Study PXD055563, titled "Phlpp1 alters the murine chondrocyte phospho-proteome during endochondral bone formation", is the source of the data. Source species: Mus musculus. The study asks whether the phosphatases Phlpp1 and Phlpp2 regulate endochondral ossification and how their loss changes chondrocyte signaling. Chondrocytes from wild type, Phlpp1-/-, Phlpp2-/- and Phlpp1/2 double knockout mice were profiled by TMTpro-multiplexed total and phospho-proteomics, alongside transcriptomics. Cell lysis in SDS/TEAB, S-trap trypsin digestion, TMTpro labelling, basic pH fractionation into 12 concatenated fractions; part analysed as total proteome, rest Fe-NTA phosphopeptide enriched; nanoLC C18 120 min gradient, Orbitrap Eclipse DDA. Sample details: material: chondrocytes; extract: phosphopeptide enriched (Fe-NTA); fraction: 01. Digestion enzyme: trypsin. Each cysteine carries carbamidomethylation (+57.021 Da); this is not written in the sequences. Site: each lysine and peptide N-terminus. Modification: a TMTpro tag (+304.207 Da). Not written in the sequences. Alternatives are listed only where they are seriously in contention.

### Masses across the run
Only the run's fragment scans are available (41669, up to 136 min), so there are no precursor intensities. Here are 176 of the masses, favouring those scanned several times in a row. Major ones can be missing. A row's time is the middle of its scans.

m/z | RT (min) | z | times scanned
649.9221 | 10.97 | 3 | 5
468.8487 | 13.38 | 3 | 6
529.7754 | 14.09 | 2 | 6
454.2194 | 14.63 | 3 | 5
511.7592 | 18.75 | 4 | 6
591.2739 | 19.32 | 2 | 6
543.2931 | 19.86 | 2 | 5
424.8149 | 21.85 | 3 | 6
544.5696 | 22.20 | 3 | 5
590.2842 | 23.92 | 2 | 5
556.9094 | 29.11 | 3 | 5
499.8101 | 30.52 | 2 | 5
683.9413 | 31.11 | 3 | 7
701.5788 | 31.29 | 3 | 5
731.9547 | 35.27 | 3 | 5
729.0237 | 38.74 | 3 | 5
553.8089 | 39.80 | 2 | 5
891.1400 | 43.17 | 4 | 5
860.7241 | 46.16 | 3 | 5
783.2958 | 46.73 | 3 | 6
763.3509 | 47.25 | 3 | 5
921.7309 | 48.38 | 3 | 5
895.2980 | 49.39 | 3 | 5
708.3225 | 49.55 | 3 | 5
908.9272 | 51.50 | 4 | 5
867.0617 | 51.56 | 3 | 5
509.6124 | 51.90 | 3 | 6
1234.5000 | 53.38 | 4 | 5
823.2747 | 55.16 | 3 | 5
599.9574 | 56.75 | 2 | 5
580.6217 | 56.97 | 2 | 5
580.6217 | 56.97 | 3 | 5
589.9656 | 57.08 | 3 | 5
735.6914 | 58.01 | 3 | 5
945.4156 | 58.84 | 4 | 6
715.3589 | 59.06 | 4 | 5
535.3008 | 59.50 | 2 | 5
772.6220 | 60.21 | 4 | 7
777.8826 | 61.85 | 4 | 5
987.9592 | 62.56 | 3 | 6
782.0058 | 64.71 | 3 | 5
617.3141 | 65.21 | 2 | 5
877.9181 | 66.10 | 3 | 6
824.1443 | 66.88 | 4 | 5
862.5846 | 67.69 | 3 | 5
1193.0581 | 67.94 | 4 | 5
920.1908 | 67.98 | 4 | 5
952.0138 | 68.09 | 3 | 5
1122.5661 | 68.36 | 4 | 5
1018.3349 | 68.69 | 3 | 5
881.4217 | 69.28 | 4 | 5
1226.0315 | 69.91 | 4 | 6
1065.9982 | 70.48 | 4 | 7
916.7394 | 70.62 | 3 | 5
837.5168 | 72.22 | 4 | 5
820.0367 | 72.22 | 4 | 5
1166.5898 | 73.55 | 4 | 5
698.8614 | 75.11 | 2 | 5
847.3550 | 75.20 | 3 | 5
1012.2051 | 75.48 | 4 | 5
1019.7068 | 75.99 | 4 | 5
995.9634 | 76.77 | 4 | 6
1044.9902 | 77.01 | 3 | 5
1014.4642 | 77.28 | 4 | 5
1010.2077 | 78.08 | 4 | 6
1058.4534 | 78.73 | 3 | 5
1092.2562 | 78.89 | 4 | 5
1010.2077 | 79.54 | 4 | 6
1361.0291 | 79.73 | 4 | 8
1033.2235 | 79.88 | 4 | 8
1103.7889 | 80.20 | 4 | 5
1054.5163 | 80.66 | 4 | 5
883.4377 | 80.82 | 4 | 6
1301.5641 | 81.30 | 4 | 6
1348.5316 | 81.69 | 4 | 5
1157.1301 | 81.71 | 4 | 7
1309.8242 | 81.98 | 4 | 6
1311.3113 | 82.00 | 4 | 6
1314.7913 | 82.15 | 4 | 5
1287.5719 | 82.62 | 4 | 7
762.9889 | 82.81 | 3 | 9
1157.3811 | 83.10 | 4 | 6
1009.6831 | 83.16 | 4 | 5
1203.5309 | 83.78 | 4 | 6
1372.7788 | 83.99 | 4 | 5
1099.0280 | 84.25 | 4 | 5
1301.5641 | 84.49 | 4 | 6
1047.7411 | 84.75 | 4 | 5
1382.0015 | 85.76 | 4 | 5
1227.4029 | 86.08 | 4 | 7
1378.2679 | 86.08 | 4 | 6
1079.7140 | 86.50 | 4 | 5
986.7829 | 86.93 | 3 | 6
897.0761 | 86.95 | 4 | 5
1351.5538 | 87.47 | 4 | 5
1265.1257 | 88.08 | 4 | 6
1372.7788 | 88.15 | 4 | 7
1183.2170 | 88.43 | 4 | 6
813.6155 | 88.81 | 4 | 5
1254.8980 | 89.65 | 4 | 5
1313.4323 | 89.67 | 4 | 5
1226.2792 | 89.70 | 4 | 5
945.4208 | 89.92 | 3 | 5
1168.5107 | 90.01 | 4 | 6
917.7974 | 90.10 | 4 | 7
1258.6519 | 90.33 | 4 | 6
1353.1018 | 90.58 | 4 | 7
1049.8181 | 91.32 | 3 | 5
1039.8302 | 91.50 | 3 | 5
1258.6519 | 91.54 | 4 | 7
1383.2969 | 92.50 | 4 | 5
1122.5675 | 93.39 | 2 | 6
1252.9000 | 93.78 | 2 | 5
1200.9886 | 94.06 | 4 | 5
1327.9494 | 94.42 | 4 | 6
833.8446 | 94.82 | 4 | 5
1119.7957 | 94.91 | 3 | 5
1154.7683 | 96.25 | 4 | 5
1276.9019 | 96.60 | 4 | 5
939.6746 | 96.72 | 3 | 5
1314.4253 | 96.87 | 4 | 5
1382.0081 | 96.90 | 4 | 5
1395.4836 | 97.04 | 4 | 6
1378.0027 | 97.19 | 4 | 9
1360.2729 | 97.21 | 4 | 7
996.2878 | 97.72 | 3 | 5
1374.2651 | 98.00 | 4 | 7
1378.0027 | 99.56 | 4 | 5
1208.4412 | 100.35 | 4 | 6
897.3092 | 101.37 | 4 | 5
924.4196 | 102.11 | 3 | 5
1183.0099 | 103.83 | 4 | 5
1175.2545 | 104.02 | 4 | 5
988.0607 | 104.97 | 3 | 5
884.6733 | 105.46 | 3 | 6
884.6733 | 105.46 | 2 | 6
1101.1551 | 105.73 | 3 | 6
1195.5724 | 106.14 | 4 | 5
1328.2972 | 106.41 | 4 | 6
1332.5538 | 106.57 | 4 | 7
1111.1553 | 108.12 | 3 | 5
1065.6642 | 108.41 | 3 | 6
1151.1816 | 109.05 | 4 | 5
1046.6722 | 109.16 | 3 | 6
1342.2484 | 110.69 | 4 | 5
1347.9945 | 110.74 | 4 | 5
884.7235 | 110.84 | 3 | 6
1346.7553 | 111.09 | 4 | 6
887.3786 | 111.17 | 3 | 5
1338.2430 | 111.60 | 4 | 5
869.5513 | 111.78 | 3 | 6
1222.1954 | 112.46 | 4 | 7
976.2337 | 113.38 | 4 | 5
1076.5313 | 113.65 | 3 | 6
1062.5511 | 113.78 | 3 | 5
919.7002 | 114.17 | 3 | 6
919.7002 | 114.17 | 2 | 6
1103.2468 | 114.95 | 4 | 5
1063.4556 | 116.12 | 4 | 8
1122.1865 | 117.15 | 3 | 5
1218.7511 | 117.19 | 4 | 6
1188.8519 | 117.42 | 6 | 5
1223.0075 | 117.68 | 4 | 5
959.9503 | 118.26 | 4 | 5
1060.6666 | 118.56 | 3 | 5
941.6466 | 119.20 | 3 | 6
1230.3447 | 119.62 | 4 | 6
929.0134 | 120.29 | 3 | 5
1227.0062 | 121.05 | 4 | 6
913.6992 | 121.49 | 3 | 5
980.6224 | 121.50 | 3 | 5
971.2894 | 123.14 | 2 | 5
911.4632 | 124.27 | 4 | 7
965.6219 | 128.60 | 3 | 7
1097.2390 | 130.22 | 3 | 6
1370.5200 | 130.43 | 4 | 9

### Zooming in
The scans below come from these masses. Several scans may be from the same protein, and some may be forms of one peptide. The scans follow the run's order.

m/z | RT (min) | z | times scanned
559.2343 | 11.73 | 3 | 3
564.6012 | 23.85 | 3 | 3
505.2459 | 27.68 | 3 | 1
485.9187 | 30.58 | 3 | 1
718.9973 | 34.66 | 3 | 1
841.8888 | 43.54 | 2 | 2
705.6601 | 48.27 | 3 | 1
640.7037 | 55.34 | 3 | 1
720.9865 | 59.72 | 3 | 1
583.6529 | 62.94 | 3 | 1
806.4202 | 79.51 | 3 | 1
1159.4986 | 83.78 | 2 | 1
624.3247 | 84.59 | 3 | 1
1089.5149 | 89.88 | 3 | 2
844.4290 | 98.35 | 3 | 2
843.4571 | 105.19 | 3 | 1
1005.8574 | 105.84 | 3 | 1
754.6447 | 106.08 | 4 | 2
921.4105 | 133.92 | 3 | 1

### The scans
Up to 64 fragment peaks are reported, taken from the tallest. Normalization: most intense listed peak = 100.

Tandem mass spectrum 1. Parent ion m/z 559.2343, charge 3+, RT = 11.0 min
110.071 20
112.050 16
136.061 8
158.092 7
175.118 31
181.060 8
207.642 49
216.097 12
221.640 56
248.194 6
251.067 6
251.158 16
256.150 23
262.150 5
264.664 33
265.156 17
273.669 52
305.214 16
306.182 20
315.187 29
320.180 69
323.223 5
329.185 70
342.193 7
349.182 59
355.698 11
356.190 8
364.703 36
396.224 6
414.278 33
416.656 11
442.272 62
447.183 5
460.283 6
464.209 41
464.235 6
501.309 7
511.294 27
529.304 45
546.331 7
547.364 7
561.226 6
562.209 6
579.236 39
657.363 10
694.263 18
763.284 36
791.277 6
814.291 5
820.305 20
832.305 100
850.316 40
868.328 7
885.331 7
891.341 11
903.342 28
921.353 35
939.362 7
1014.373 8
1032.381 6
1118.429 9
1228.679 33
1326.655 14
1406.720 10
Annotation: 175.12 (y1 +R); 262.15 (y2 +S); 349.18 (y3 +S); 464.21 (y4 +D); 579.24 (y5 +D); 694.26 (y6 +D); 442.27 (b1 +H); 221.64 (b1^2); 529.30 (b2 +S); 265.16 (b2^2); 657.36 (b3 +Q); 329.19 (b3^2); 364.70 (b4^2 +A); 158.09 (y1-NH3); 447.18 (y4-NH3); 561.23 (y5-H2O); 562.21 (y5-NH3); 763.28 (y7-H3PO4); 850.32 (y8-H3PO4); 921.35 (y9-H3PO4); 511.29 (b2-H2O); 256.15 (b2-H2O^2); 320.18 (b3-H2O^2); 355.70 (b4-H2O^2); 356.19 (b4-NH3^2); 414.28 (a1); 501.31 (a2); 216.10 (int(SQ)); 110.07 (imm. H); 305.21 (intact tag)
Proposed peptide: HSQASS(ph)DDDSSR (prob. 95%)
Source protein: Coiled-coil domain-containing protein 8 homolog (Ccdc8, D3YZV8)

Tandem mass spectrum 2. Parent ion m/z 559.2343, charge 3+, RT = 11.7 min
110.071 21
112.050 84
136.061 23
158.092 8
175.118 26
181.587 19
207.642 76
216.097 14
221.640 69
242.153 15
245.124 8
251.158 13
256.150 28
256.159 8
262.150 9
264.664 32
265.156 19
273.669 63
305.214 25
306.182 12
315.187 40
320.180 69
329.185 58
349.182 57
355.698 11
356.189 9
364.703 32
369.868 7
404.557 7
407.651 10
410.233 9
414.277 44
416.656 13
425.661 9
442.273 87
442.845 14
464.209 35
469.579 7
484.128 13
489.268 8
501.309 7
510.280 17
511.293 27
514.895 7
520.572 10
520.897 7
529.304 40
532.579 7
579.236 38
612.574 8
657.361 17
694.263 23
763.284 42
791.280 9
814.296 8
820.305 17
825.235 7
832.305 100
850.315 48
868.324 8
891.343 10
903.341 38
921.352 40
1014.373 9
Same precursor as scan 1. The peaks in common include scan 1's b3^2, b4^2, y1, y2, y3, y4, y5 and y6.
Annotation: 175.12 (y1 +R); 262.15 (y2 +S); 349.18 (y3 +S); 464.21 (y4 +D); 579.24 (y5 +D); 694.26 (y6 +D); 442.27 (b1 +H); 221.64 (b1^2); 529.30 (b2 +S); 265.16 (b2^2); 657.36 (b3 +Q); 329.19 (b3^2); 364.70 (b4^2 +A); 158.09 (y1-NH3); 245.12 (y2-NH3); 763.28 (y7-H3PO4); 850.32 (y8-H3PO4); 425.66 (y8-H3PO4^2); 921.35 (y9-H3PO4); 511.29 (b2-H2O); 256.15 (b2-H2O^2); 320.18 (b3-H2O^2); 355.70 (b4-H2O^2); 356.19 (b4-NH3^2); 414.28 (a1); 501.31 (a2); 216.10 (int(SQ)); 110.07 (imm. H); 305.21 (intact tag)
Proposed peptide: HSQASS(ph)DDDSSR (prob. 95%)
Source protein: Coiled-coil domain-containing protein 8 homolog (Ccdc8, D3YZV8)

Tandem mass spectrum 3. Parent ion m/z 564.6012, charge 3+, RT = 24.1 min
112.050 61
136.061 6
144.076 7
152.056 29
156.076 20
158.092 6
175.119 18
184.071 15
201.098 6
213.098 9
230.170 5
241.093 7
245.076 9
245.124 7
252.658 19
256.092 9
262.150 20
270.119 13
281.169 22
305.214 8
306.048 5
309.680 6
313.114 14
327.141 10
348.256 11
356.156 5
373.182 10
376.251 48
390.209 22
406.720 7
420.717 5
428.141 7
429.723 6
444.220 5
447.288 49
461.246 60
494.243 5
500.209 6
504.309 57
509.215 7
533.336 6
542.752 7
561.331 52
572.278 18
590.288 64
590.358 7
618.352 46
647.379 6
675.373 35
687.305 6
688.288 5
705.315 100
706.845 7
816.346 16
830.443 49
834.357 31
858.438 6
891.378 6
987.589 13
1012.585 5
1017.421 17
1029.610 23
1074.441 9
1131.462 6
Annotation: 175.12 (y1 +R); 262.15 (y2 +S); 390.21 (y3 +Q); 461.25 (y4 +A); 590.29 (y5 +E); 705.32 (y6 +D); 834.36 (y7 +E); 891.38 (y8 +G); 1017.42 (y10 +GS(-h2o)); 509.22 (y10^2); 1074.44 (y11 +G); 1131.46 (y12 +G); 376.25 (b1 +A); 447.29 (b2 +A); 504.31 (b3 +G); 561.33 (b4 +G); 618.35 (b5 +G); 675.37 (b6 +G); 858.44 (b9 +GS(-h2o)G); 158.09 (y1-NH3); 245.12 (y2-NH3); 373.18 (y3-NH3); 444.22 (y4-NH3); 572.28 (y5-H2O); 687.31 (y6-H2O); 688.29 (y6-NH3); 816.35 (y7-H2O); 500.21 (y10-H2O^2); 348.26 (a1); 533.34 (a4); 590.36 (a5); 647.38 (a6); 830.44 (a9); 184.07 (int(GGS(-h2o))); 241.09 (int(GGGS(-h2o))); 245.08 (int(ED)); 256.09 (int(S(-h2o)GE)); 313.11 (int(GS(-h2o)GE)); 305.21 (intact tag)
Proposed peptide: AAGGGGGS(-h2o)GEDEAQSR (prob. 90%)
Source protein: Golgi phosphoprotein 3 (Golph3, Q9CRA5)

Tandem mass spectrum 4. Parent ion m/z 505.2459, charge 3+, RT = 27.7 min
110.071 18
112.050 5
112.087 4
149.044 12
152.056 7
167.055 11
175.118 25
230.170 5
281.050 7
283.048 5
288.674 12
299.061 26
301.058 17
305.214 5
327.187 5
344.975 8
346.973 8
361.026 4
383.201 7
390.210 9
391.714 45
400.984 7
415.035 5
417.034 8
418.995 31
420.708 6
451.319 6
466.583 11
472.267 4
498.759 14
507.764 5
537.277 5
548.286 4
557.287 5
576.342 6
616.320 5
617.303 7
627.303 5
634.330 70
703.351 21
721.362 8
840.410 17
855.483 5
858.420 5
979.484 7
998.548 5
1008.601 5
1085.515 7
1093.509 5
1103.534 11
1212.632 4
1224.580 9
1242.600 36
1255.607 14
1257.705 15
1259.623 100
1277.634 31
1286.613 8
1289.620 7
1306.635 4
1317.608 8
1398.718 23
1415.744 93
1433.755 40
Annotation: 175.12 (y1 +R); 390.21 (y3 +SQ); 537.28 (y4 +F); 634.33 (y5 +P); 576.34 (b2 +DR); 288.67 (b2^2); 616.32 (y5-H2O); 617.30 (y5-NH3); 703.35 (y6-H3PO4); 840.41 (y7-H3PO4); 420.71 (y7-H3PO4^2); 498.76 (y8-H3PO4^2); 391.71 (b4-H3PO4^2); 557.29 (b7-H3PO4^2); 110.07 (imm. H); 112.09 (imm. R-NH3); 305.21 (intact tag)
Proposed peptide: DRHS(ph)PFSQR (prob. 99%)
Source protein: Zinc finger protein 608 (Znf608, Q56A10)

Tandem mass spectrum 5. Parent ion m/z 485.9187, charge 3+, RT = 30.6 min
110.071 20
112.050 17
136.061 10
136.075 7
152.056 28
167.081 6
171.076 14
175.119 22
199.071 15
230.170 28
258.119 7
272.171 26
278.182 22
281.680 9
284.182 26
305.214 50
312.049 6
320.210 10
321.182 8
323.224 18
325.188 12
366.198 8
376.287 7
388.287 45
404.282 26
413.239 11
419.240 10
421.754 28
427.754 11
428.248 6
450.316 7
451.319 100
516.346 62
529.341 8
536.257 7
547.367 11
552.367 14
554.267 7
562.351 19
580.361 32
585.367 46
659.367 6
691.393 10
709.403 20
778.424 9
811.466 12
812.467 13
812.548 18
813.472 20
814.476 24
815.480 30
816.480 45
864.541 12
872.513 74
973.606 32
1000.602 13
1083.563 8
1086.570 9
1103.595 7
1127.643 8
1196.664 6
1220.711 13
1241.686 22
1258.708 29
Annotation: 451.32 (y1 +K); 580.36 (y2 +E); 404.28 (b1 +V); 562.35 (b3 +GT); 281.68 (y2-H2O^2); 778.42 (b5-H3PO4); 376.29 (a1); 305.21 (intact tag)
Proposed peptide: VGTM(ox)S(ph)EK (prob. 45%); alternatively none of these (prob. 55%)
Source protein: Four and a half LIM domains protein 1 (Fhl1, A2AEX6), if the peptide is right

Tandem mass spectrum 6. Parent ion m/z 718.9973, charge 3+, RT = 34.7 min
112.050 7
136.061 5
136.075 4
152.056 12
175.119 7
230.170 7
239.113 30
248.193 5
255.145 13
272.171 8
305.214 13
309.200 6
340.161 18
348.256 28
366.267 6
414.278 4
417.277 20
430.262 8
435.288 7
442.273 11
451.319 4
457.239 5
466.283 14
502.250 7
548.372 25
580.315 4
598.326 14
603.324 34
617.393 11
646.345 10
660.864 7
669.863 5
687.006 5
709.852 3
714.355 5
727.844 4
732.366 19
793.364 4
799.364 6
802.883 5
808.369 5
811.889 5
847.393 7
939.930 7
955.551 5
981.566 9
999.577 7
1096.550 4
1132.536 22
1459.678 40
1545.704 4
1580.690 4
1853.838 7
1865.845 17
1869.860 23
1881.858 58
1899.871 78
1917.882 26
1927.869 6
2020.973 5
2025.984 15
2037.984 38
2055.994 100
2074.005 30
Annotation: 175.12 (y1 +R); 272.17 (y2 +P); 603.32 (y5 +PAY); 732.37 (y6 +E); 847.39 (y7 +D); 502.25 (y8^2 +R); 1132.54 (y9 +E); 1459.68 (y12 +PTE); 442.27 (b1 +H); 255.15 (y2-NH3); 714.36 (y6-H2O); 808.37 (y14-H3PO4^2); 598.33 (b3-H3PO4); 727.84 (b10-H3PO4^2); 811.89 (b12-H3PO4^2); 414.28 (a1); 136.08 (imm. Y); 305.21 (intact tag)
Proposed peptide: HSS(ph)PTEERDEPAYPR (prob. 90%); alternatively HS(ph)SPTEERDEPAYPR (prob. 5%)
Source protein: Mitogen-activated protein kinase kinase kinase 4 (Map3k4, O08648)

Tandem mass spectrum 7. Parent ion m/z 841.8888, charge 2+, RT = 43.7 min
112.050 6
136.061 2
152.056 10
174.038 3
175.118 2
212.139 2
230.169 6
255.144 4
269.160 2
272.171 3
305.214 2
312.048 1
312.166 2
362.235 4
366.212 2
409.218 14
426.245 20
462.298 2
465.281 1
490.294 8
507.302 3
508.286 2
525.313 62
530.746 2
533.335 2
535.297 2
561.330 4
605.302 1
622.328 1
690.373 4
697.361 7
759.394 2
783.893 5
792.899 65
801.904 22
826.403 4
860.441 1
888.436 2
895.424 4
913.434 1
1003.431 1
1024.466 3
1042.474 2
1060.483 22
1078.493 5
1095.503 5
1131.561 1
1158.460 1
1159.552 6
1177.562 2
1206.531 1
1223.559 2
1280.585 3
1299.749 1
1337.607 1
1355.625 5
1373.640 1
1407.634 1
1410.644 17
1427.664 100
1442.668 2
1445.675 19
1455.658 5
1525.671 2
Annotation: 175.12 (y1 +R); 272.17 (y2 +P); 426.25 (y4 +PG); 525.31 (y5 +V); 697.36 (y7 +GD); 826.40 (y8 +E); 362.24 (b1 +G); 490.29 (b2 +Q); 561.33 (b3 +A); 690.37 (b4 +E); 1158.46 (b8); 255.14 (y2-NH3); 312.17 (y3-NH3); 409.22 (y4-NH3); 508.29 (y5-NH3); 622.33 (y6-H2O); 895.42 (y9-H3PO4); 1024.47 (y10-H3PO4); 1095.50 (y11-H3PO4); 1223.56 (y12-H3PO4); 759.39 (b5-H3PO4); 888.44 (b6-H3PO4); 1060.48 (b8-H3PO4); 1159.55 (b9-H3PO4); 462.30 (a2); 533.34 (a3); 792.90 (prec-H3PO4^2); 305.21 (intact tag)
Proposed peptide: GQAES(ph)EGDVPGPR (prob. 99%)
Source protein: Cell growth regulator with EF hand domain protein 1 (Cgref1, Q8R1U2)

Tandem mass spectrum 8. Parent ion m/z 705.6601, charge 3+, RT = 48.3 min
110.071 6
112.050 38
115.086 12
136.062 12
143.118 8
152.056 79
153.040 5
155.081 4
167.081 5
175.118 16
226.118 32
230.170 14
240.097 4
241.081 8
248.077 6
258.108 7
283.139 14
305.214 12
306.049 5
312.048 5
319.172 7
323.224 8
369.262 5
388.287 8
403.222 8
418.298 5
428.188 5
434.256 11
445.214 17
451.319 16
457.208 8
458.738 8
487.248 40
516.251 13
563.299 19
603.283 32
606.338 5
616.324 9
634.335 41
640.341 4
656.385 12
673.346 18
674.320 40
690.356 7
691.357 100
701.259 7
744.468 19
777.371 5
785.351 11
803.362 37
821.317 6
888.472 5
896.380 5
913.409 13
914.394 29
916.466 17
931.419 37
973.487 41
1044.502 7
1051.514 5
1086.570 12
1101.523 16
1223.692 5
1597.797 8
Annotation: 175.12 (y1 +R); 319.17 (y3 +GS); 701.26 (y7); 434.26 (b1 +E); 563.30 (b2 +E); 634.34 (b3 +A); 691.36 (b4 +G); 916.47 (b6 +PQ); 973.49 (b7 +G); 1086.57 (b8 +I); 445.21 (y5-H3PO4); 516.25 (y6-H3PO4); 603.28 (y7-H3PO4); 674.32 (y8-H3PO4); 803.36 (y9-H3PO4); 931.42 (y10-H3PO4); 1044.50 (y11-H3PO4); 1101.52 (y12-H3PO4); 616.32 (b3-H2O); 673.35 (b4-H2O); 606.34 (a3); 888.47 (a6); 155.08 (int(GP)); 226.12 (int(PQ)); 240.10 (int(QE-H2O)); 258.11 (int(QE)); 283.14 (int(GPQ)); 305.21 (intact tag)
Proposed peptide: EEAGPQGIQEASAGS(ph)GSR (prob. 90%); alternatively EEAGPQGIQEASAGSGS(ph)R (prob. 5%)
Source protein: Coiled-coil domain-containing protein 8 homolog (Ccdc8, D3YZV8)

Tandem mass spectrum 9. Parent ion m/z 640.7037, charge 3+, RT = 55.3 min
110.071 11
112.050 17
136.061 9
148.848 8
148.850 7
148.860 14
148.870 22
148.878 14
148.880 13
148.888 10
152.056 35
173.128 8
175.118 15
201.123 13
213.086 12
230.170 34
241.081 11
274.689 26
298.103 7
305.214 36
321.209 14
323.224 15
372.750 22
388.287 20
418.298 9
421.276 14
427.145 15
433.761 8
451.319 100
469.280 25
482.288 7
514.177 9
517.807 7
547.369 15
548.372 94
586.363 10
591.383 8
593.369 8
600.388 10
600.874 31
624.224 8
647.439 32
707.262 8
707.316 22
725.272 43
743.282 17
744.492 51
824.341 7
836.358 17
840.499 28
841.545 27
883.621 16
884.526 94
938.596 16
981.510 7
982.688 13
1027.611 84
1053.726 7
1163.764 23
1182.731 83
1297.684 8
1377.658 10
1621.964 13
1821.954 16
Annotation: 451.32 (y1 +K); 647.44 (y3 +PV); 744.49 (y4 +P); 372.75 (y4^2); 841.55 (y5 +P); 421.28 (y5^2); 938.60 (y6 +P); 586.36 (b3-NH3); 884.53 (b6-H3PO4); 305.21 (intact tag)
Proposed peptide: RAAPTT(ph)PPPPVK (prob. 65%); alternatively RAAPT(ph)TPPPPVK (prob. 15%); alternatively RAAPTT(ph)PPPVPK (prob. 10%)
Source protein: NCK-interacting protein with SH3 domain (Nckipsd, Q9ESJ4), if the peptide is right

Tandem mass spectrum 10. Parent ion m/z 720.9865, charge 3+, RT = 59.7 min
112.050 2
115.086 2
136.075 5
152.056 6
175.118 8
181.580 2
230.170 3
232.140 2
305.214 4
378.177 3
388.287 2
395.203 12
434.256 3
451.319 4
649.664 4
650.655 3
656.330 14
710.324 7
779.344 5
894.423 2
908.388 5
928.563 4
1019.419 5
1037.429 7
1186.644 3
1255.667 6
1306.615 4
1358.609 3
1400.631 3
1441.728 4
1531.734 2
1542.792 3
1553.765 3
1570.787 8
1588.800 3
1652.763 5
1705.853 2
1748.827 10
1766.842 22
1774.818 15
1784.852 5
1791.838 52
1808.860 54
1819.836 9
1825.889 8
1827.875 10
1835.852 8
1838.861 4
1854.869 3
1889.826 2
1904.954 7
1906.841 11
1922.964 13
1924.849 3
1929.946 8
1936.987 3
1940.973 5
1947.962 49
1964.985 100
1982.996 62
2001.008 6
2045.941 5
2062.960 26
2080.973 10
Annotation: 175.12 (y1 +R); 232.14 (y2 +G); 395.20 (y3 +Y); 710.32 (y5 +WE); 434.26 (b1 +E); 378.18 (y3-NH3); 779.34 (y6-H3PO4); 908.39 (y7-H3PO4); 1037.43 (y8-H3PO4); 1306.62 (y10-H3PO4); 928.56 (b5-H3PO4); 1186.64 (b7-H3PO4); 136.08 (imm. Y); 305.21 (intact tag)
Proposed peptide: ERS(ph)LREES(ph)WEYGR (prob. 90%)
Source protein: Putative RNA-binding protein Luc7-like 1 (Luc7l, Q9CYI4)

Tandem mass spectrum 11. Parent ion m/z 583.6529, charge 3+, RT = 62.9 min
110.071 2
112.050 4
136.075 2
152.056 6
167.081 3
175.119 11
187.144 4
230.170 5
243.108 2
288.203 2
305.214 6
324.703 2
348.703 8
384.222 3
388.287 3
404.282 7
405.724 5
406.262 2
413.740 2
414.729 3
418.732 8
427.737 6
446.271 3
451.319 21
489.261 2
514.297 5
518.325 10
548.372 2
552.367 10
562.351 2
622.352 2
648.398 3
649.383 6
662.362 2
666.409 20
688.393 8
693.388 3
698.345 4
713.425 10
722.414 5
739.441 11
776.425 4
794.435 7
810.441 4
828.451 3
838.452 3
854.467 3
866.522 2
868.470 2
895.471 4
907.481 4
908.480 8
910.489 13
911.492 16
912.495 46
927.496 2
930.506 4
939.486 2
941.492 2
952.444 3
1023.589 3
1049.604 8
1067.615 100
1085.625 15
Annotation: 451.32 (y1 +K); 552.37 (y2 +T); 666.41 (y3 +N); 866.52 (y5 +SI); 404.28 (b1 +V); 518.33 (b2 +N); 648.40 (y3-H2O); 649.38 (y3-NH3); 324.70 (y3-H2O^2); 688.39 (b4-H3PO4); 952.44 (b6-H2O); 305.21 (intact tag)
Proposed peptide: VNTS(ph)PSINTK (prob. 85%); alternatively VNT(ph)SPSINTK (prob. 15%)
Source protein: Zinc finger protein 608 (Znf608, Q56A10)

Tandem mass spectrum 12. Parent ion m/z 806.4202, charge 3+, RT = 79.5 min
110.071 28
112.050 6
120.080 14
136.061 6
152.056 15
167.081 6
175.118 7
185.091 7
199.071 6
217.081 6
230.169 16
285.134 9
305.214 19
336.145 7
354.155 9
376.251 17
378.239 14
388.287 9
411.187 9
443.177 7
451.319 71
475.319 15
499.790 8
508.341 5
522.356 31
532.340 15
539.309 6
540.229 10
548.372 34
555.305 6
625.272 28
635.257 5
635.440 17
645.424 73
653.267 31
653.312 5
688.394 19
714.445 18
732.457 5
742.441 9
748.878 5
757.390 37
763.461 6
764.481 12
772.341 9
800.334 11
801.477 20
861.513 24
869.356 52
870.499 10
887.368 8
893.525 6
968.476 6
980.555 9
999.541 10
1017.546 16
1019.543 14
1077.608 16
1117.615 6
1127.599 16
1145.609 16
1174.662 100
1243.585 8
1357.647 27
Annotation: 451.32 (y1 +K); 522.36 (y2 +A); 635.44 (y3 +L); 764.48 (y4 +E); 893.53 (y5 +E); 980.56 (y6 +S); 1077.61 (y7 +P); 539.31 (y7^2); 1174.66 (y8 +P); 376.25 (b1 +A); 475.32 (b2 +V); 532.34 (b3 +G); 1243.59 (b9); 688.39 (b5-H3PO4); 801.48 (b6-H3PO4); 968.48 (b7-H2O); 1017.55 (b8-H3PO4); 1145.61 (b9-H3PO4); 411.19 (int(PPSE)); 443.18 (int(PSEE)); 540.23 (int(PPSEE)); 653.31 (int(PPSEEL)); 305.21 (intact tag)
Proposed peptide: AVGSS(ph)LSEQPPSEELAK (prob. 55%); alternatively AVGS(ph)SLSEQPPSEELAK (prob. 40%)
Source protein: Signal peptide peptidase-like 2B (Sppl2b, Q3TD49)

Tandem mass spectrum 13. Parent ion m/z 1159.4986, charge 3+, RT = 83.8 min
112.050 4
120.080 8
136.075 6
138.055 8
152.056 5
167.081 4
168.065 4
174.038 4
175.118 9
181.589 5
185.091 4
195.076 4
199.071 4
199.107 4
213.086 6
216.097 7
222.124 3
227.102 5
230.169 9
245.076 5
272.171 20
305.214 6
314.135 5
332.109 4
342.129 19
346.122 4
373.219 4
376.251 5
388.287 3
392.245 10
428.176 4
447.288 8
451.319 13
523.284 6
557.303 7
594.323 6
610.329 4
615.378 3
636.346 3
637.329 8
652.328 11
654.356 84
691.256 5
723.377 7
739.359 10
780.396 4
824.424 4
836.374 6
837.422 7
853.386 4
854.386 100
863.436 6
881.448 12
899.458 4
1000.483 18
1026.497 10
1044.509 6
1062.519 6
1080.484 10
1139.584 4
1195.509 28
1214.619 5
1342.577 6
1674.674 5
Annotation: 175.12 (y1 +R); 272.17 (y2 +P); 373.22 (y3 +T); 557.30 (y5 +PS); 654.36 (y6 +P); 392.25 (b1 +S); 523.28 (b2 +M); 652.33 (b3 +E); 739.36 (b4 +S); 854.39 (b5 +D); 1080.48 (b7 +PE); 1195.51 (b8 +D); 1342.58 (b9 +F); 636.35 (y6-H2O); 637.33 (y6-NH3); 723.38 (y7-H3PO4); 824.42 (y8-H3PO4); 881.45 (y9-H3PO4); 1044.51 (y10-H3PO4); 836.37 (b5-H2O); 167.08 (int(PS-H2O)); 185.09 (int(PS)); 199.11 (int(TP)); 213.09 (int(DP)); 216.10 (int(TN)); 227.10 (int(PE)); 245.08 (int(ED)); 332.11 (int(ESD)); 342.13 (int(DPE)); 346.12 (int(DET)); 691.26 (int(PEDFSD)); 120.08 (imm. F); 136.08 (imm. Y); 305.21 (intact tag)
Proposed peptide: SMESDPEDFSDETNTETLYGTS(ph)PPSTPR via the M+2 peak (prob. 80%); alternatively SMESDPEDFSDETNTET(ph)LYGTSPPSTPR via the M+2 peak (prob. 5%); alternatively none of these (prob. 15%)
Source protein: Mitogen-activated protein kinase kinase kinase 4 (Map3k4, O08648)

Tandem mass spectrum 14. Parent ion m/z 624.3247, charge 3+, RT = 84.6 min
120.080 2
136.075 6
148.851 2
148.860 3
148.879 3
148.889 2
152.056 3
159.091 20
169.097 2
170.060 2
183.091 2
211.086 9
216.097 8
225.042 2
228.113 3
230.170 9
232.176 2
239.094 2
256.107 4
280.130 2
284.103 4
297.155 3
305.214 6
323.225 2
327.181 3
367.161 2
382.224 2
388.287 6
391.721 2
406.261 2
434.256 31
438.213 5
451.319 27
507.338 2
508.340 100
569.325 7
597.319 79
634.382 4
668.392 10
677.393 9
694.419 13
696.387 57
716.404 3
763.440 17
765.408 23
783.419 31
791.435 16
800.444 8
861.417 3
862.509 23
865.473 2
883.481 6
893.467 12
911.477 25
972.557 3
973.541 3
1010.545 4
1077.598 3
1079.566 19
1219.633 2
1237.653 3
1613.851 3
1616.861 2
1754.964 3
Annotation: 451.32 (y1 +K); 508.34 (y2 +G); 694.42 (y3 +W); 861.42 (y4 +S(ph)); 434.26 (b1 +E); 597.32 (b2 +Y); 696.39 (b3 +V); 783.42 (b4 +S); 911.48 (b5 +Q); 1010.55 (b6 +V); 677.39 (y3-NH3); 763.44 (y4-H3PO4); 382.22 (y4-H3PO4^2); 862.51 (y5-H3PO4); 1077.60 (y7-H3PO4); 765.41 (b4-H2O); 893.47 (b5-H2O); 1079.57 (b7-H3PO4); 406.26 (a1); 569.33 (a2); 668.39 (a3); 883.48 (a5); 216.10 (int(SQ)); 136.08 (imm. Y); 159.09 (imm. W); 305.21 (intact tag)
Proposed peptide: EYVSQVS(ph)WGK (prob. 99%)
Source protein: Coiled-coil domain-containing protein 8 homolog (Ccdc8, D3YZV8)

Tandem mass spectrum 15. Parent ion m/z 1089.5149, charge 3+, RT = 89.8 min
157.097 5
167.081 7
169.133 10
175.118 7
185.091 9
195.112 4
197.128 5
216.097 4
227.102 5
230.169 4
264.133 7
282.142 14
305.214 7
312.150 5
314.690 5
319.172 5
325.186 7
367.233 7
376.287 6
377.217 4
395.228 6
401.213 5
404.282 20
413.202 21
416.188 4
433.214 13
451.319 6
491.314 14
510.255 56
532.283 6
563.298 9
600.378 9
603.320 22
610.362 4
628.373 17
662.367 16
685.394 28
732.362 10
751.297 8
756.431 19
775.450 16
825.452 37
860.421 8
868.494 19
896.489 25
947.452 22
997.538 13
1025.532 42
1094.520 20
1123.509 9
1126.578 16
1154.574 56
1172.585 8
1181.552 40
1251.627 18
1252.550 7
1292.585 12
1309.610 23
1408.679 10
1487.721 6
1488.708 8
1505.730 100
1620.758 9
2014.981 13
Annotation: 175.12 (y1 +R); 319.17 (y3 +SG); 433.21 (y4 +N); 532.28 (y5 +V); 603.32 (y6 +A); 732.36 (y7 +E); 860.42 (y8 +Q); 947.45 (y9 +S); 1094.52 (y10 +F); 1181.55 (y11 +S); 1309.61 (y12 +Q); 1408.68 (y13 +V); 1505.73 (y14 +P); 1620.76 (y15 +D); 2014.98 (y19); 404.28 (b1 +V); 491.31 (b2 +S); 628.37 (b3 +H); 314.69 (b3^2); 685.39 (b4 +G); 756.43 (b5 +A); 1123.51 (b8 +S(ph)AE); 1252.55 (b9 +E); 416.19 (y4-NH3); 1292.59 (y12-NH3); 1487.72 (y14-H2O); 1488.71 (y14-NH3); 610.36 (b3-H2O); 825.45 (b6-H3PO4); 896.49 (b7-H3PO4); 1025.53 (b8-H3PO4); 1154.57 (b9-H3PO4); 1251.63 (b10-H3PO4); 376.29 (a1); 600.38 (a3); 157.10 (int(PS-CO)); 167.08 (int(PS-H2O)); 169.13 (int(PV-CO)); 185.09 (int(PS)); 195.11 (int(PP)); 197.13 (int(PV)); 216.10 (int(QS)); 227.10 (int(EP)); 264.13 (int(PPS-H2O)); 282.14 (int(PPS)); 325.19 (int(PVQ)); 395.23 (int(PPSL)); 413.20 (int(PSLD)); 510.26 (int(PPSLD)); 305.21 (intact tag)
Proposed peptide: VSHGAS(ph)AEEPPSLDPVQSFSQEAVNSGR (prob. 99%)
Source protein: Chondroitin sulfate proteoglycan 4 (Cspg4, Q8VHY0)

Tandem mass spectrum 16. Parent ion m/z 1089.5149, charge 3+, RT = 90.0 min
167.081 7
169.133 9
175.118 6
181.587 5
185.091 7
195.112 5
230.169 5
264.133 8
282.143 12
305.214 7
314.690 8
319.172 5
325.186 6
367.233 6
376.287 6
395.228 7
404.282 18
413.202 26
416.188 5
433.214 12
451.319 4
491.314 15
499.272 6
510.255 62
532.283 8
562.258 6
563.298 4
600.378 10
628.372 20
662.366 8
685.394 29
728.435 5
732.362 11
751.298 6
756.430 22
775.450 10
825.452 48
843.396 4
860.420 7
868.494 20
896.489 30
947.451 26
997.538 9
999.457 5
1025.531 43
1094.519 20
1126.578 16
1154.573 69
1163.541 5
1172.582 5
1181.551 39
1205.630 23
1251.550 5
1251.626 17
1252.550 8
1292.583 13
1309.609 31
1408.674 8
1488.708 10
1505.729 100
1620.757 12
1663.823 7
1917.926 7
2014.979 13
Same precursor as scan 15 and at about the same time. Shared peaks include scan 15's y9, y10, y11, y12, y13, y14, y15 and y19.
Annotation: 175.12 (y1 +R); 319.17 (y3 +SG); 433.21 (y4 +N); 532.28 (y5 +V); 732.36 (y7 +EA); 860.42 (y8 +Q); 947.45 (y9 +S); 1094.52 (y10 +F); 1181.55 (y11 +S); 1309.61 (y12 +Q); 1408.67 (y13 +V); 1505.73 (y14 +P); 1620.76 (y15 +D); 1917.93 (y18 +PSL); 2014.98 (y19 +P); 404.28 (b1 +V); 491.31 (b2 +S); 628.37 (b3 +H); 314.69 (b3^2); 685.39 (b4 +G); 756.43 (b5 +A); 562.26 (b8^2 +S(ph)AE); 1252.55 (b9 +E); 416.19 (y4-NH3); 843.40 (y8-NH3); 1163.54 (y11-H2O); 1292.58 (y12-NH3); 1488.71 (y14-NH3); 825.45 (b6-H3PO4); 896.49 (b7-H3PO4); 1025.53 (b8-H3PO4); 1154.57 (b9-H3PO4); 1251.63 (b10-H3PO4); 1663.82 (b14-H3PO4); 376.29 (a1); 600.38 (a3); 728.44 (a5); 167.08 (int(PS-H2O)); 185.09 (int(PS)); 195.11 (int(PP)); 264.13 (int(PPS-H2O)); 282.14 (int(PPS)); 325.19 (int(PVQ)); 395.23 (int(PPSL)); 413.20 (int(PSLD)); 510.26 (int(PPSLD)); 305.21 (intact tag)
Proposed peptide: VSHGAS(ph)AEEPPSLDPVQSFSQEAVNSGR (prob. 99%)
Source protein: Chondroitin sulfate proteoglycan 4 (Cspg4, Q8VHY0)

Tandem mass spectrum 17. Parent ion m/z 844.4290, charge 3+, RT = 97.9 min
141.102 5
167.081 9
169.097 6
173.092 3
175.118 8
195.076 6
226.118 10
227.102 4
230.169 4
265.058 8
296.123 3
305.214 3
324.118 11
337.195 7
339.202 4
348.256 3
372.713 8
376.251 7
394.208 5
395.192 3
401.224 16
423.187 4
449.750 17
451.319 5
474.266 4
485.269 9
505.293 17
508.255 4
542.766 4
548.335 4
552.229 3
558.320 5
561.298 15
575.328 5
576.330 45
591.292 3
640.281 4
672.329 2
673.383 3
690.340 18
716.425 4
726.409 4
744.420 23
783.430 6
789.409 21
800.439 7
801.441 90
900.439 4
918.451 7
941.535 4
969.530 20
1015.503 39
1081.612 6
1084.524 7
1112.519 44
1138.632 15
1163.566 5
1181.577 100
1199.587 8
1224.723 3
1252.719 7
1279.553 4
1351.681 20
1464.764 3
Annotation: 175.12 (y1 +R); 474.27 (y4 +GLE); 561.30 (y5 +S); 690.34 (y6 +E); 789.41 (y7 +V); 918.45 (y8 +E); 1015.50 (y9 +P); 508.26 (y9^2); 1279.55 (y11 +PS(ph)); 640.28 (y11^2); 376.25 (b1 +A); 505.29 (b2 +E); 576.33 (b3 +A); 673.38 (b4 +P); 744.42 (b5 +A); 801.44 (b6 +G); 969.53 (b8 +PA); 1252.72 (b11 +LGL); 672.33 (y6-H2O); 900.44 (y8-H2O); 1084.52 (y10-H3PO4); 542.77 (y10-H3PO4^2); 1181.58 (y11-H3PO4); 591.29 (y11-H3PO4^2); 1351.68 (y13-H3PO4); 1464.76 (y14-H3PO4); 558.32 (b3-H2O); 726.41 (b5-H2O); 783.43 (b6-H2O); 348.26 (a1); 548.34 (a3); 716.43 (a5); 941.54 (a8); 1224.72 (a11); 141.10 (int(AP-CO)); 169.10 (int(AP)); 226.12 (int(PAG)); 227.10 (int(PE)); 265.06 (int(PS(ph))); 339.20 (int(GPAL)); 394.21 (int(PAGPA)); 305.21 (intact tag)
Proposed peptide: AEAPAGPALGLPS(ph)PEVESGLER (prob. 99%)
Source protein: Nuclear cap-binding protein subunit 3 (Ncbp3, Q8BZR9)

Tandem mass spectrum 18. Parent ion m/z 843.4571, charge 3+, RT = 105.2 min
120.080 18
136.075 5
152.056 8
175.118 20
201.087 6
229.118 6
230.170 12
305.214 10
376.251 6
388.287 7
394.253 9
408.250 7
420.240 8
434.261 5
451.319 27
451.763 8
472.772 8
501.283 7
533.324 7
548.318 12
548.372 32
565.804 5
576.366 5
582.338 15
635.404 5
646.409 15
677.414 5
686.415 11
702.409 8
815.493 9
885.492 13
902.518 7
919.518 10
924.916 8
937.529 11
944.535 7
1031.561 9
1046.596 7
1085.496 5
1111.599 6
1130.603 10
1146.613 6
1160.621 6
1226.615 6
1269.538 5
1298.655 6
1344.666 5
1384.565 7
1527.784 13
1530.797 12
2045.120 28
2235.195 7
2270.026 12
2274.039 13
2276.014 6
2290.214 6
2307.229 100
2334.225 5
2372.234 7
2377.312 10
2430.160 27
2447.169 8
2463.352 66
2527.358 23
Annotation: 175.12 (y1 +R); 548.32 (y4 +PIY); 902.52 (y7 +PTR); 451.76 (y7^2); 1031.56 (y8 +E); 420.24 (b1 +D); 533.32 (b2 +L); 646.41 (b3 +L); 937.53 (b6 +FGS); 885.49 (y7-NH3); 919.52 (b6-H2O); 2527.36 (prec); 120.08 (imm. F); 136.08 (imm. Y); 305.21 (intact tag)
Proposed peptide: DLLFGSIVAM(ox)EEPTRPIYR via the M+1 peak (prob. 99%)
Source protein: Chondroitin sulfate proteoglycan 4 (Cspg4, Q8VHY0)

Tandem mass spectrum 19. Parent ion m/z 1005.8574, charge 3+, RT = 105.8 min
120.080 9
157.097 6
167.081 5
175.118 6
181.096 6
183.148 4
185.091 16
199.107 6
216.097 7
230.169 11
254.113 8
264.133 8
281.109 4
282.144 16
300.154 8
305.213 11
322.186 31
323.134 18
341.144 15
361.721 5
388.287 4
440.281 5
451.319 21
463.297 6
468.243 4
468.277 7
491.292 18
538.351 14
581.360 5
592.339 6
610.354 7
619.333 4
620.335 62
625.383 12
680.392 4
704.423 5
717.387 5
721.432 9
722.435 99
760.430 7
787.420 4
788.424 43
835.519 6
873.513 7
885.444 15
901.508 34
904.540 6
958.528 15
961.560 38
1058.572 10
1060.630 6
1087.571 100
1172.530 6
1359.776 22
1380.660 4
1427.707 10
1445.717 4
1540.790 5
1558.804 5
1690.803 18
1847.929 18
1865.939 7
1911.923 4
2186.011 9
Annotation: 451.32 (y1 +K); 538.35 (y2 +S); 625.38 (y3 +S); 722.44 (y4 +P); 361.72 (y4^2); 835.52 (y5 +L); 491.29 (b1 +W); 620.34 (b2 +E); 717.39 (b3 +P); 788.42 (b4 +A); 901.51 (b5 +L); 958.53 (b6 +G); 1087.57 (b7 +E); 1445.72 (b11); 1558.80 (b12 +I); 704.42 (y4-H2O); 904.54 (y6-H3PO4); 961.56 (y7-H3PO4); 1060.63 (y8-H3PO4); 1359.78 (y11-H3PO4); 680.39 (y11-H3PO4^2); 1427.71 (b11-H2O); 1540.79 (b12-H2O); 463.30 (a1); 592.34 (a2); 760.43 (a4); 873.51 (a5); 157.10 (int(VG)); 167.08 (int(PS-H2O)); 181.10 (int(PT-H2O)); 185.09 (int(PS)); 199.11 (int(PT)); 282.14 (int(LGE-H2O)); 300.15 (int(LGE)); 468.24 (int(PALGE)); 305.21 (intact tag)
Proposed peptide: WEPALGEPSSSIPTTVGS(ph)LPSSK (prob. 99%)
Source protein: Hamartin (Tsc1, Q9EP53)

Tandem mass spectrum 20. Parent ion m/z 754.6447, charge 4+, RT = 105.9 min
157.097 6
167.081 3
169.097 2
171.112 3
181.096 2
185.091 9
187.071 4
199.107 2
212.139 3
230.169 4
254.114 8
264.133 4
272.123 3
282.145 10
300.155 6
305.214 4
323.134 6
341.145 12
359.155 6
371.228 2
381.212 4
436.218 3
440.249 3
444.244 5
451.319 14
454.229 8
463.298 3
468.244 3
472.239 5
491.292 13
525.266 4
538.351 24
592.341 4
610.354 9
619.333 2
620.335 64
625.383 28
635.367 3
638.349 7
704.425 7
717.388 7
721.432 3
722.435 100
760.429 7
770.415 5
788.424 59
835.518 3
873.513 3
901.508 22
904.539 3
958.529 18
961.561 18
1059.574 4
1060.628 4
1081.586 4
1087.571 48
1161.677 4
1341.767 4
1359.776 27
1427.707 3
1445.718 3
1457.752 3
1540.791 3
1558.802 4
The same neutral mass as scan 19, at another charge and at about the same time. Shared peaks include scan 19's b7, b11, b12, y1, y2, y3, y4 and y5.
Annotation: 451.32 (y1 +K); 538.35 (y2 +S); 625.38 (y3 +S); 722.44 (y4 +P); 835.52 (y5 +L); 1457.75 (y11); 491.29 (b1 +W); 620.34 (b2 +E); 717.39 (b3 +P); 788.42 (b4 +A); 901.51 (b5 +L); 958.53 (b6 +G); 1087.57 (b7 +E); 1445.72 (b11); 1558.80 (b12 +I); 704.43 (y4-H2O); 904.54 (y6-H3PO4); 961.56 (y7-H3PO4); 1060.63 (y8-H3PO4); 1161.68 (y9-H3PO4); 1359.78 (y11-H3PO4); 770.42 (b4-H2O); 1427.71 (b11-H2O); 1540.79 (b12-H2O); 463.30 (a1); 592.34 (a2); 760.43 (a4); 873.51 (a5); 1059.57 (a7); 157.10 (int(VG)); 167.08 (int(PS-H2O)); 169.10 (int(PA)); 171.11 (int(LG)); 181.10 (int(PT-H2O)); 185.09 (int(PS)); 187.07 (int(GE)); 199.11 (int(PT)); 254.11 (int(PSS-H2O)); 272.12 (int(PSS)); 282.15 (int(LGE-H2O)); 300.16 (int(LGE)); 359.16 (int(PSSS)); 468.24 (int(PALGE)); 472.24 (int(PSSSI)); 305.21 (intact tag)
Proposed peptide: WEPALGEPSSSIPTTVGS(ph)LPSSK (prob. 99%)
Source protein: Hamartin (Tsc1, Q9EP53)

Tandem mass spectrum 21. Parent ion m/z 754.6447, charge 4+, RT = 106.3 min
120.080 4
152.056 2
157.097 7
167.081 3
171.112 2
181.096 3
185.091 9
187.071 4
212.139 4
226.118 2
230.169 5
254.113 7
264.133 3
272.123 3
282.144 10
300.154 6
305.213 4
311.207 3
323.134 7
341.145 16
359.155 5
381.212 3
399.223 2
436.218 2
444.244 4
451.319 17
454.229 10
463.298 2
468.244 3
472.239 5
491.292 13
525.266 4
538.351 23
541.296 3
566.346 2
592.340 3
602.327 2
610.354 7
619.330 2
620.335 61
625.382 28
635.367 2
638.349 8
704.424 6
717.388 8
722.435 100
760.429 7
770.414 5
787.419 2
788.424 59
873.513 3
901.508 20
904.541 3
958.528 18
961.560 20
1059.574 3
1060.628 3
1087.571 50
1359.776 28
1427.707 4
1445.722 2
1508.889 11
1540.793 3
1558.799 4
Same precursor as scan 20 and at about the same time. The peaks in common include that scan's b6, b7, b11, b12, y1, y2, y3 and y4.
Annotation: 451.32 (y1 +K); 538.35 (y2 +S); 625.38 (y3 +S); 722.44 (y4 +P); 491.29 (b1 +W); 620.34 (b2 +E); 717.39 (b3 +P); 788.42 (b4 +A); 901.51 (b5 +L); 958.53 (b6 +G); 1087.57 (b7 +E); 1445.72 (b11); 1558.80 (b12 +I); 704.42 (y4-H2O); 904.54 (y6-H3PO4); 961.56 (y7-H3PO4); 1060.63 (y8-H3PO4); 1359.78 (y11-H3PO4); 602.33 (b2-H2O); 770.41 (b4-H2O); 1427.71 (b11-H2O); 1540.79 (b12-H2O); 463.30 (a1); 592.34 (a2); 760.43 (a4); 873.51 (a5); 1059.57 (a7); 157.10 (int(VG)); 167.08 (int(PS-H2O)); 171.11 (int(LG)); 185.09 (int(PS)); 187.07 (int(GE)); 254.11 (int(PSS-H2O)); 272.12 (int(PSS)); 282.14 (int(LGE-H2O)); 300.15 (int(LGE)); 359.16 (int(PSSS)); 399.22 (int(SIPT)); 468.24 (int(PALGE)); 472.24 (int(PSSSI)); 305.21 (intact tag)
Proposed peptide: WEPALGEPSSSIPTTVGS(ph)LPSSK (prob. 99%)
Source protein: Hamartin (Tsc1, Q9EP53)

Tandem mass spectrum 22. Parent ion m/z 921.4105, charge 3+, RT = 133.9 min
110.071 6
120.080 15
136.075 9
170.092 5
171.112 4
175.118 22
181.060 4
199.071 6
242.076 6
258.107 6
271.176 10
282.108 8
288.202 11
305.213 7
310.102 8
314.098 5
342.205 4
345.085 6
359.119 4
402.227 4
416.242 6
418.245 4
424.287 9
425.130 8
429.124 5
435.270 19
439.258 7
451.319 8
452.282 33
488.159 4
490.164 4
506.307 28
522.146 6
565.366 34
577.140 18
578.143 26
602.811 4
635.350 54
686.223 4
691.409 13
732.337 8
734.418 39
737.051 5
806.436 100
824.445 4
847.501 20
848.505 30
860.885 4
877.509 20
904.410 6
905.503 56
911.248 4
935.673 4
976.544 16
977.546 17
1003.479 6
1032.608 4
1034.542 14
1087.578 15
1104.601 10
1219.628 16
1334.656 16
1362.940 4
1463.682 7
Annotation: 175.12 (y1 +R); 288.20 (y2 +L); 435.27 (y3 +F); 506.31 (y4 +A); 635.35 (y5 +E); 734.42 (y6 +V); 847.50 (y7 +L); 976.54 (y8 +E); 1104.60 (y9 +Q); 1219.63 (y10 +D); 1334.66 (y11 +D); 452.28 (b1 +F); 565.37 (b2 +L); 904.41 (b5 +GS(ph)D); 1003.48 (b6 +V); 271.18 (y2-NH3); 418.25 (y3-NH3); 1087.58 (y9-NH3); 691.41 (b4-H3PO4); 806.44 (b5-H3PO4); 905.50 (b6-H3PO4); 1034.54 (b7-H3PO4); 424.29 (a1); 171.11 (int(LG)); 258.11 (int(QE)); 359.12 (int(DDQ)); 488.16 (int(EDDQ)); 120.08 (imm. F); 305.21 (intact tag); 977.55 (y8 13C)
Proposed peptide: FLGS(ph)DVES(ph)EDDQELVEAFLR (prob. 99%)
Source protein: Coiled-coil domain-containing protein 8 homolog (Ccdc8, D3YZV8)

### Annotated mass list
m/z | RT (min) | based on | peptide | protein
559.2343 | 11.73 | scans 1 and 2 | HSQASS(ph)DDDSSR | Ccdc8
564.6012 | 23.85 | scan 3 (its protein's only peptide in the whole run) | AAGGGGGS(-h2o)GEDEAQSR | Golph3 (rests on one peptide)
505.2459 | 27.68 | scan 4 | DRHS(ph)PFSQR | Znf608
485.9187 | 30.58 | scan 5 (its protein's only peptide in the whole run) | VGTM(ox)S(ph)EK (only a guess) | Fhl1, if the peptide is right (rests on one peptide)
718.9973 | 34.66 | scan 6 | HSS(ph)PTEERDEPAYPR (site uncertain) | Map3k4
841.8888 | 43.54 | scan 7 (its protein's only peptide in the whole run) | GQAES(ph)EGDVPGPR | Cgref1 (rests on one peptide)
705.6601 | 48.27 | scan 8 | EEAGPQGIQEASAGS(ph)GSR (site uncertain) | Ccdc8
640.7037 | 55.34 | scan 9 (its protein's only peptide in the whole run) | RAAPTT(ph)PPPPVK (uncertain) | Nckipsd, if the peptide is right (rests on one peptide)
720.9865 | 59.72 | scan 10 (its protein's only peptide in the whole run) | ERS(ph)LREES(ph)WEYGR | Luc7l (rests on one peptide)
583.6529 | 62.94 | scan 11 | VNTS(ph)PSINTK (site uncertain) | Znf608
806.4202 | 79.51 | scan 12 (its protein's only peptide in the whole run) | AVGSS(ph)LSEQPPSEELAK (site uncertain) | Sppl2b (rests on one peptide)
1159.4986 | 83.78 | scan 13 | SMESDPEDFSDETNTETLYGTS(ph)PPSTPR via the M+2 peak (site uncertain) | Map3k4
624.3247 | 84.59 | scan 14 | EYVSQVS(ph)WGK | Ccdc8
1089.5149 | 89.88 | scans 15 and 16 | VSHGAS(ph)AEEPPSLDPVQSFSQEAVNSGR | Cspg4
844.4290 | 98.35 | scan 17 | AEAPAGPALGLPS(ph)PEVESGLER | Ncbp3
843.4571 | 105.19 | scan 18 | DLLFGSIVAM(ox)EEPTRPIYR via the M+1 peak | Cspg4
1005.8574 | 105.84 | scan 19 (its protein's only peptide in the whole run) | WEPALGEPSSSIPTTVGS(ph)LPSSK | Tsc1 (rests on one peptide)
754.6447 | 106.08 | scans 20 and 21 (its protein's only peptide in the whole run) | WEPALGEPSSSIPTTVGS(ph)LPSSK | Tsc1 (rests on one peptide)
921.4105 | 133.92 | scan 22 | FLGS(ph)DVES(ph)EDDQELVEAFLR | Ccdc8

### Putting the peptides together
- Scans 1, 2, 8, 14 and 22: 4 peptides of Coiled-coil domain-containing protein 8 homolog (Ccdc8, D3YZV8). These scans cover residues 139-158, 195-204, 238-249 and 600-617 of its 685 residues.
- Scans 4 and 11: 2 peptides of Zinc finger protein 608 (Znf608, Q56A10). These scans cover residues 1398-1407 and 1449-1457 of its 1511 residues.
- Scans 6 and 13: 2 peptides of Mitogen-activated protein kinase kinase kinase 4 (Map3k4, O08648). These scans cover residues 56-83 and 1239-1253 of its 1597 residues.
- Scans 15, 16 and 18: 2 peptides of Chondroitin sulfate proteoglycan 4 (Cspg4, Q8VHY0). These scans cover residues 1067-1085 and 1295-1322 of its 2327 residues.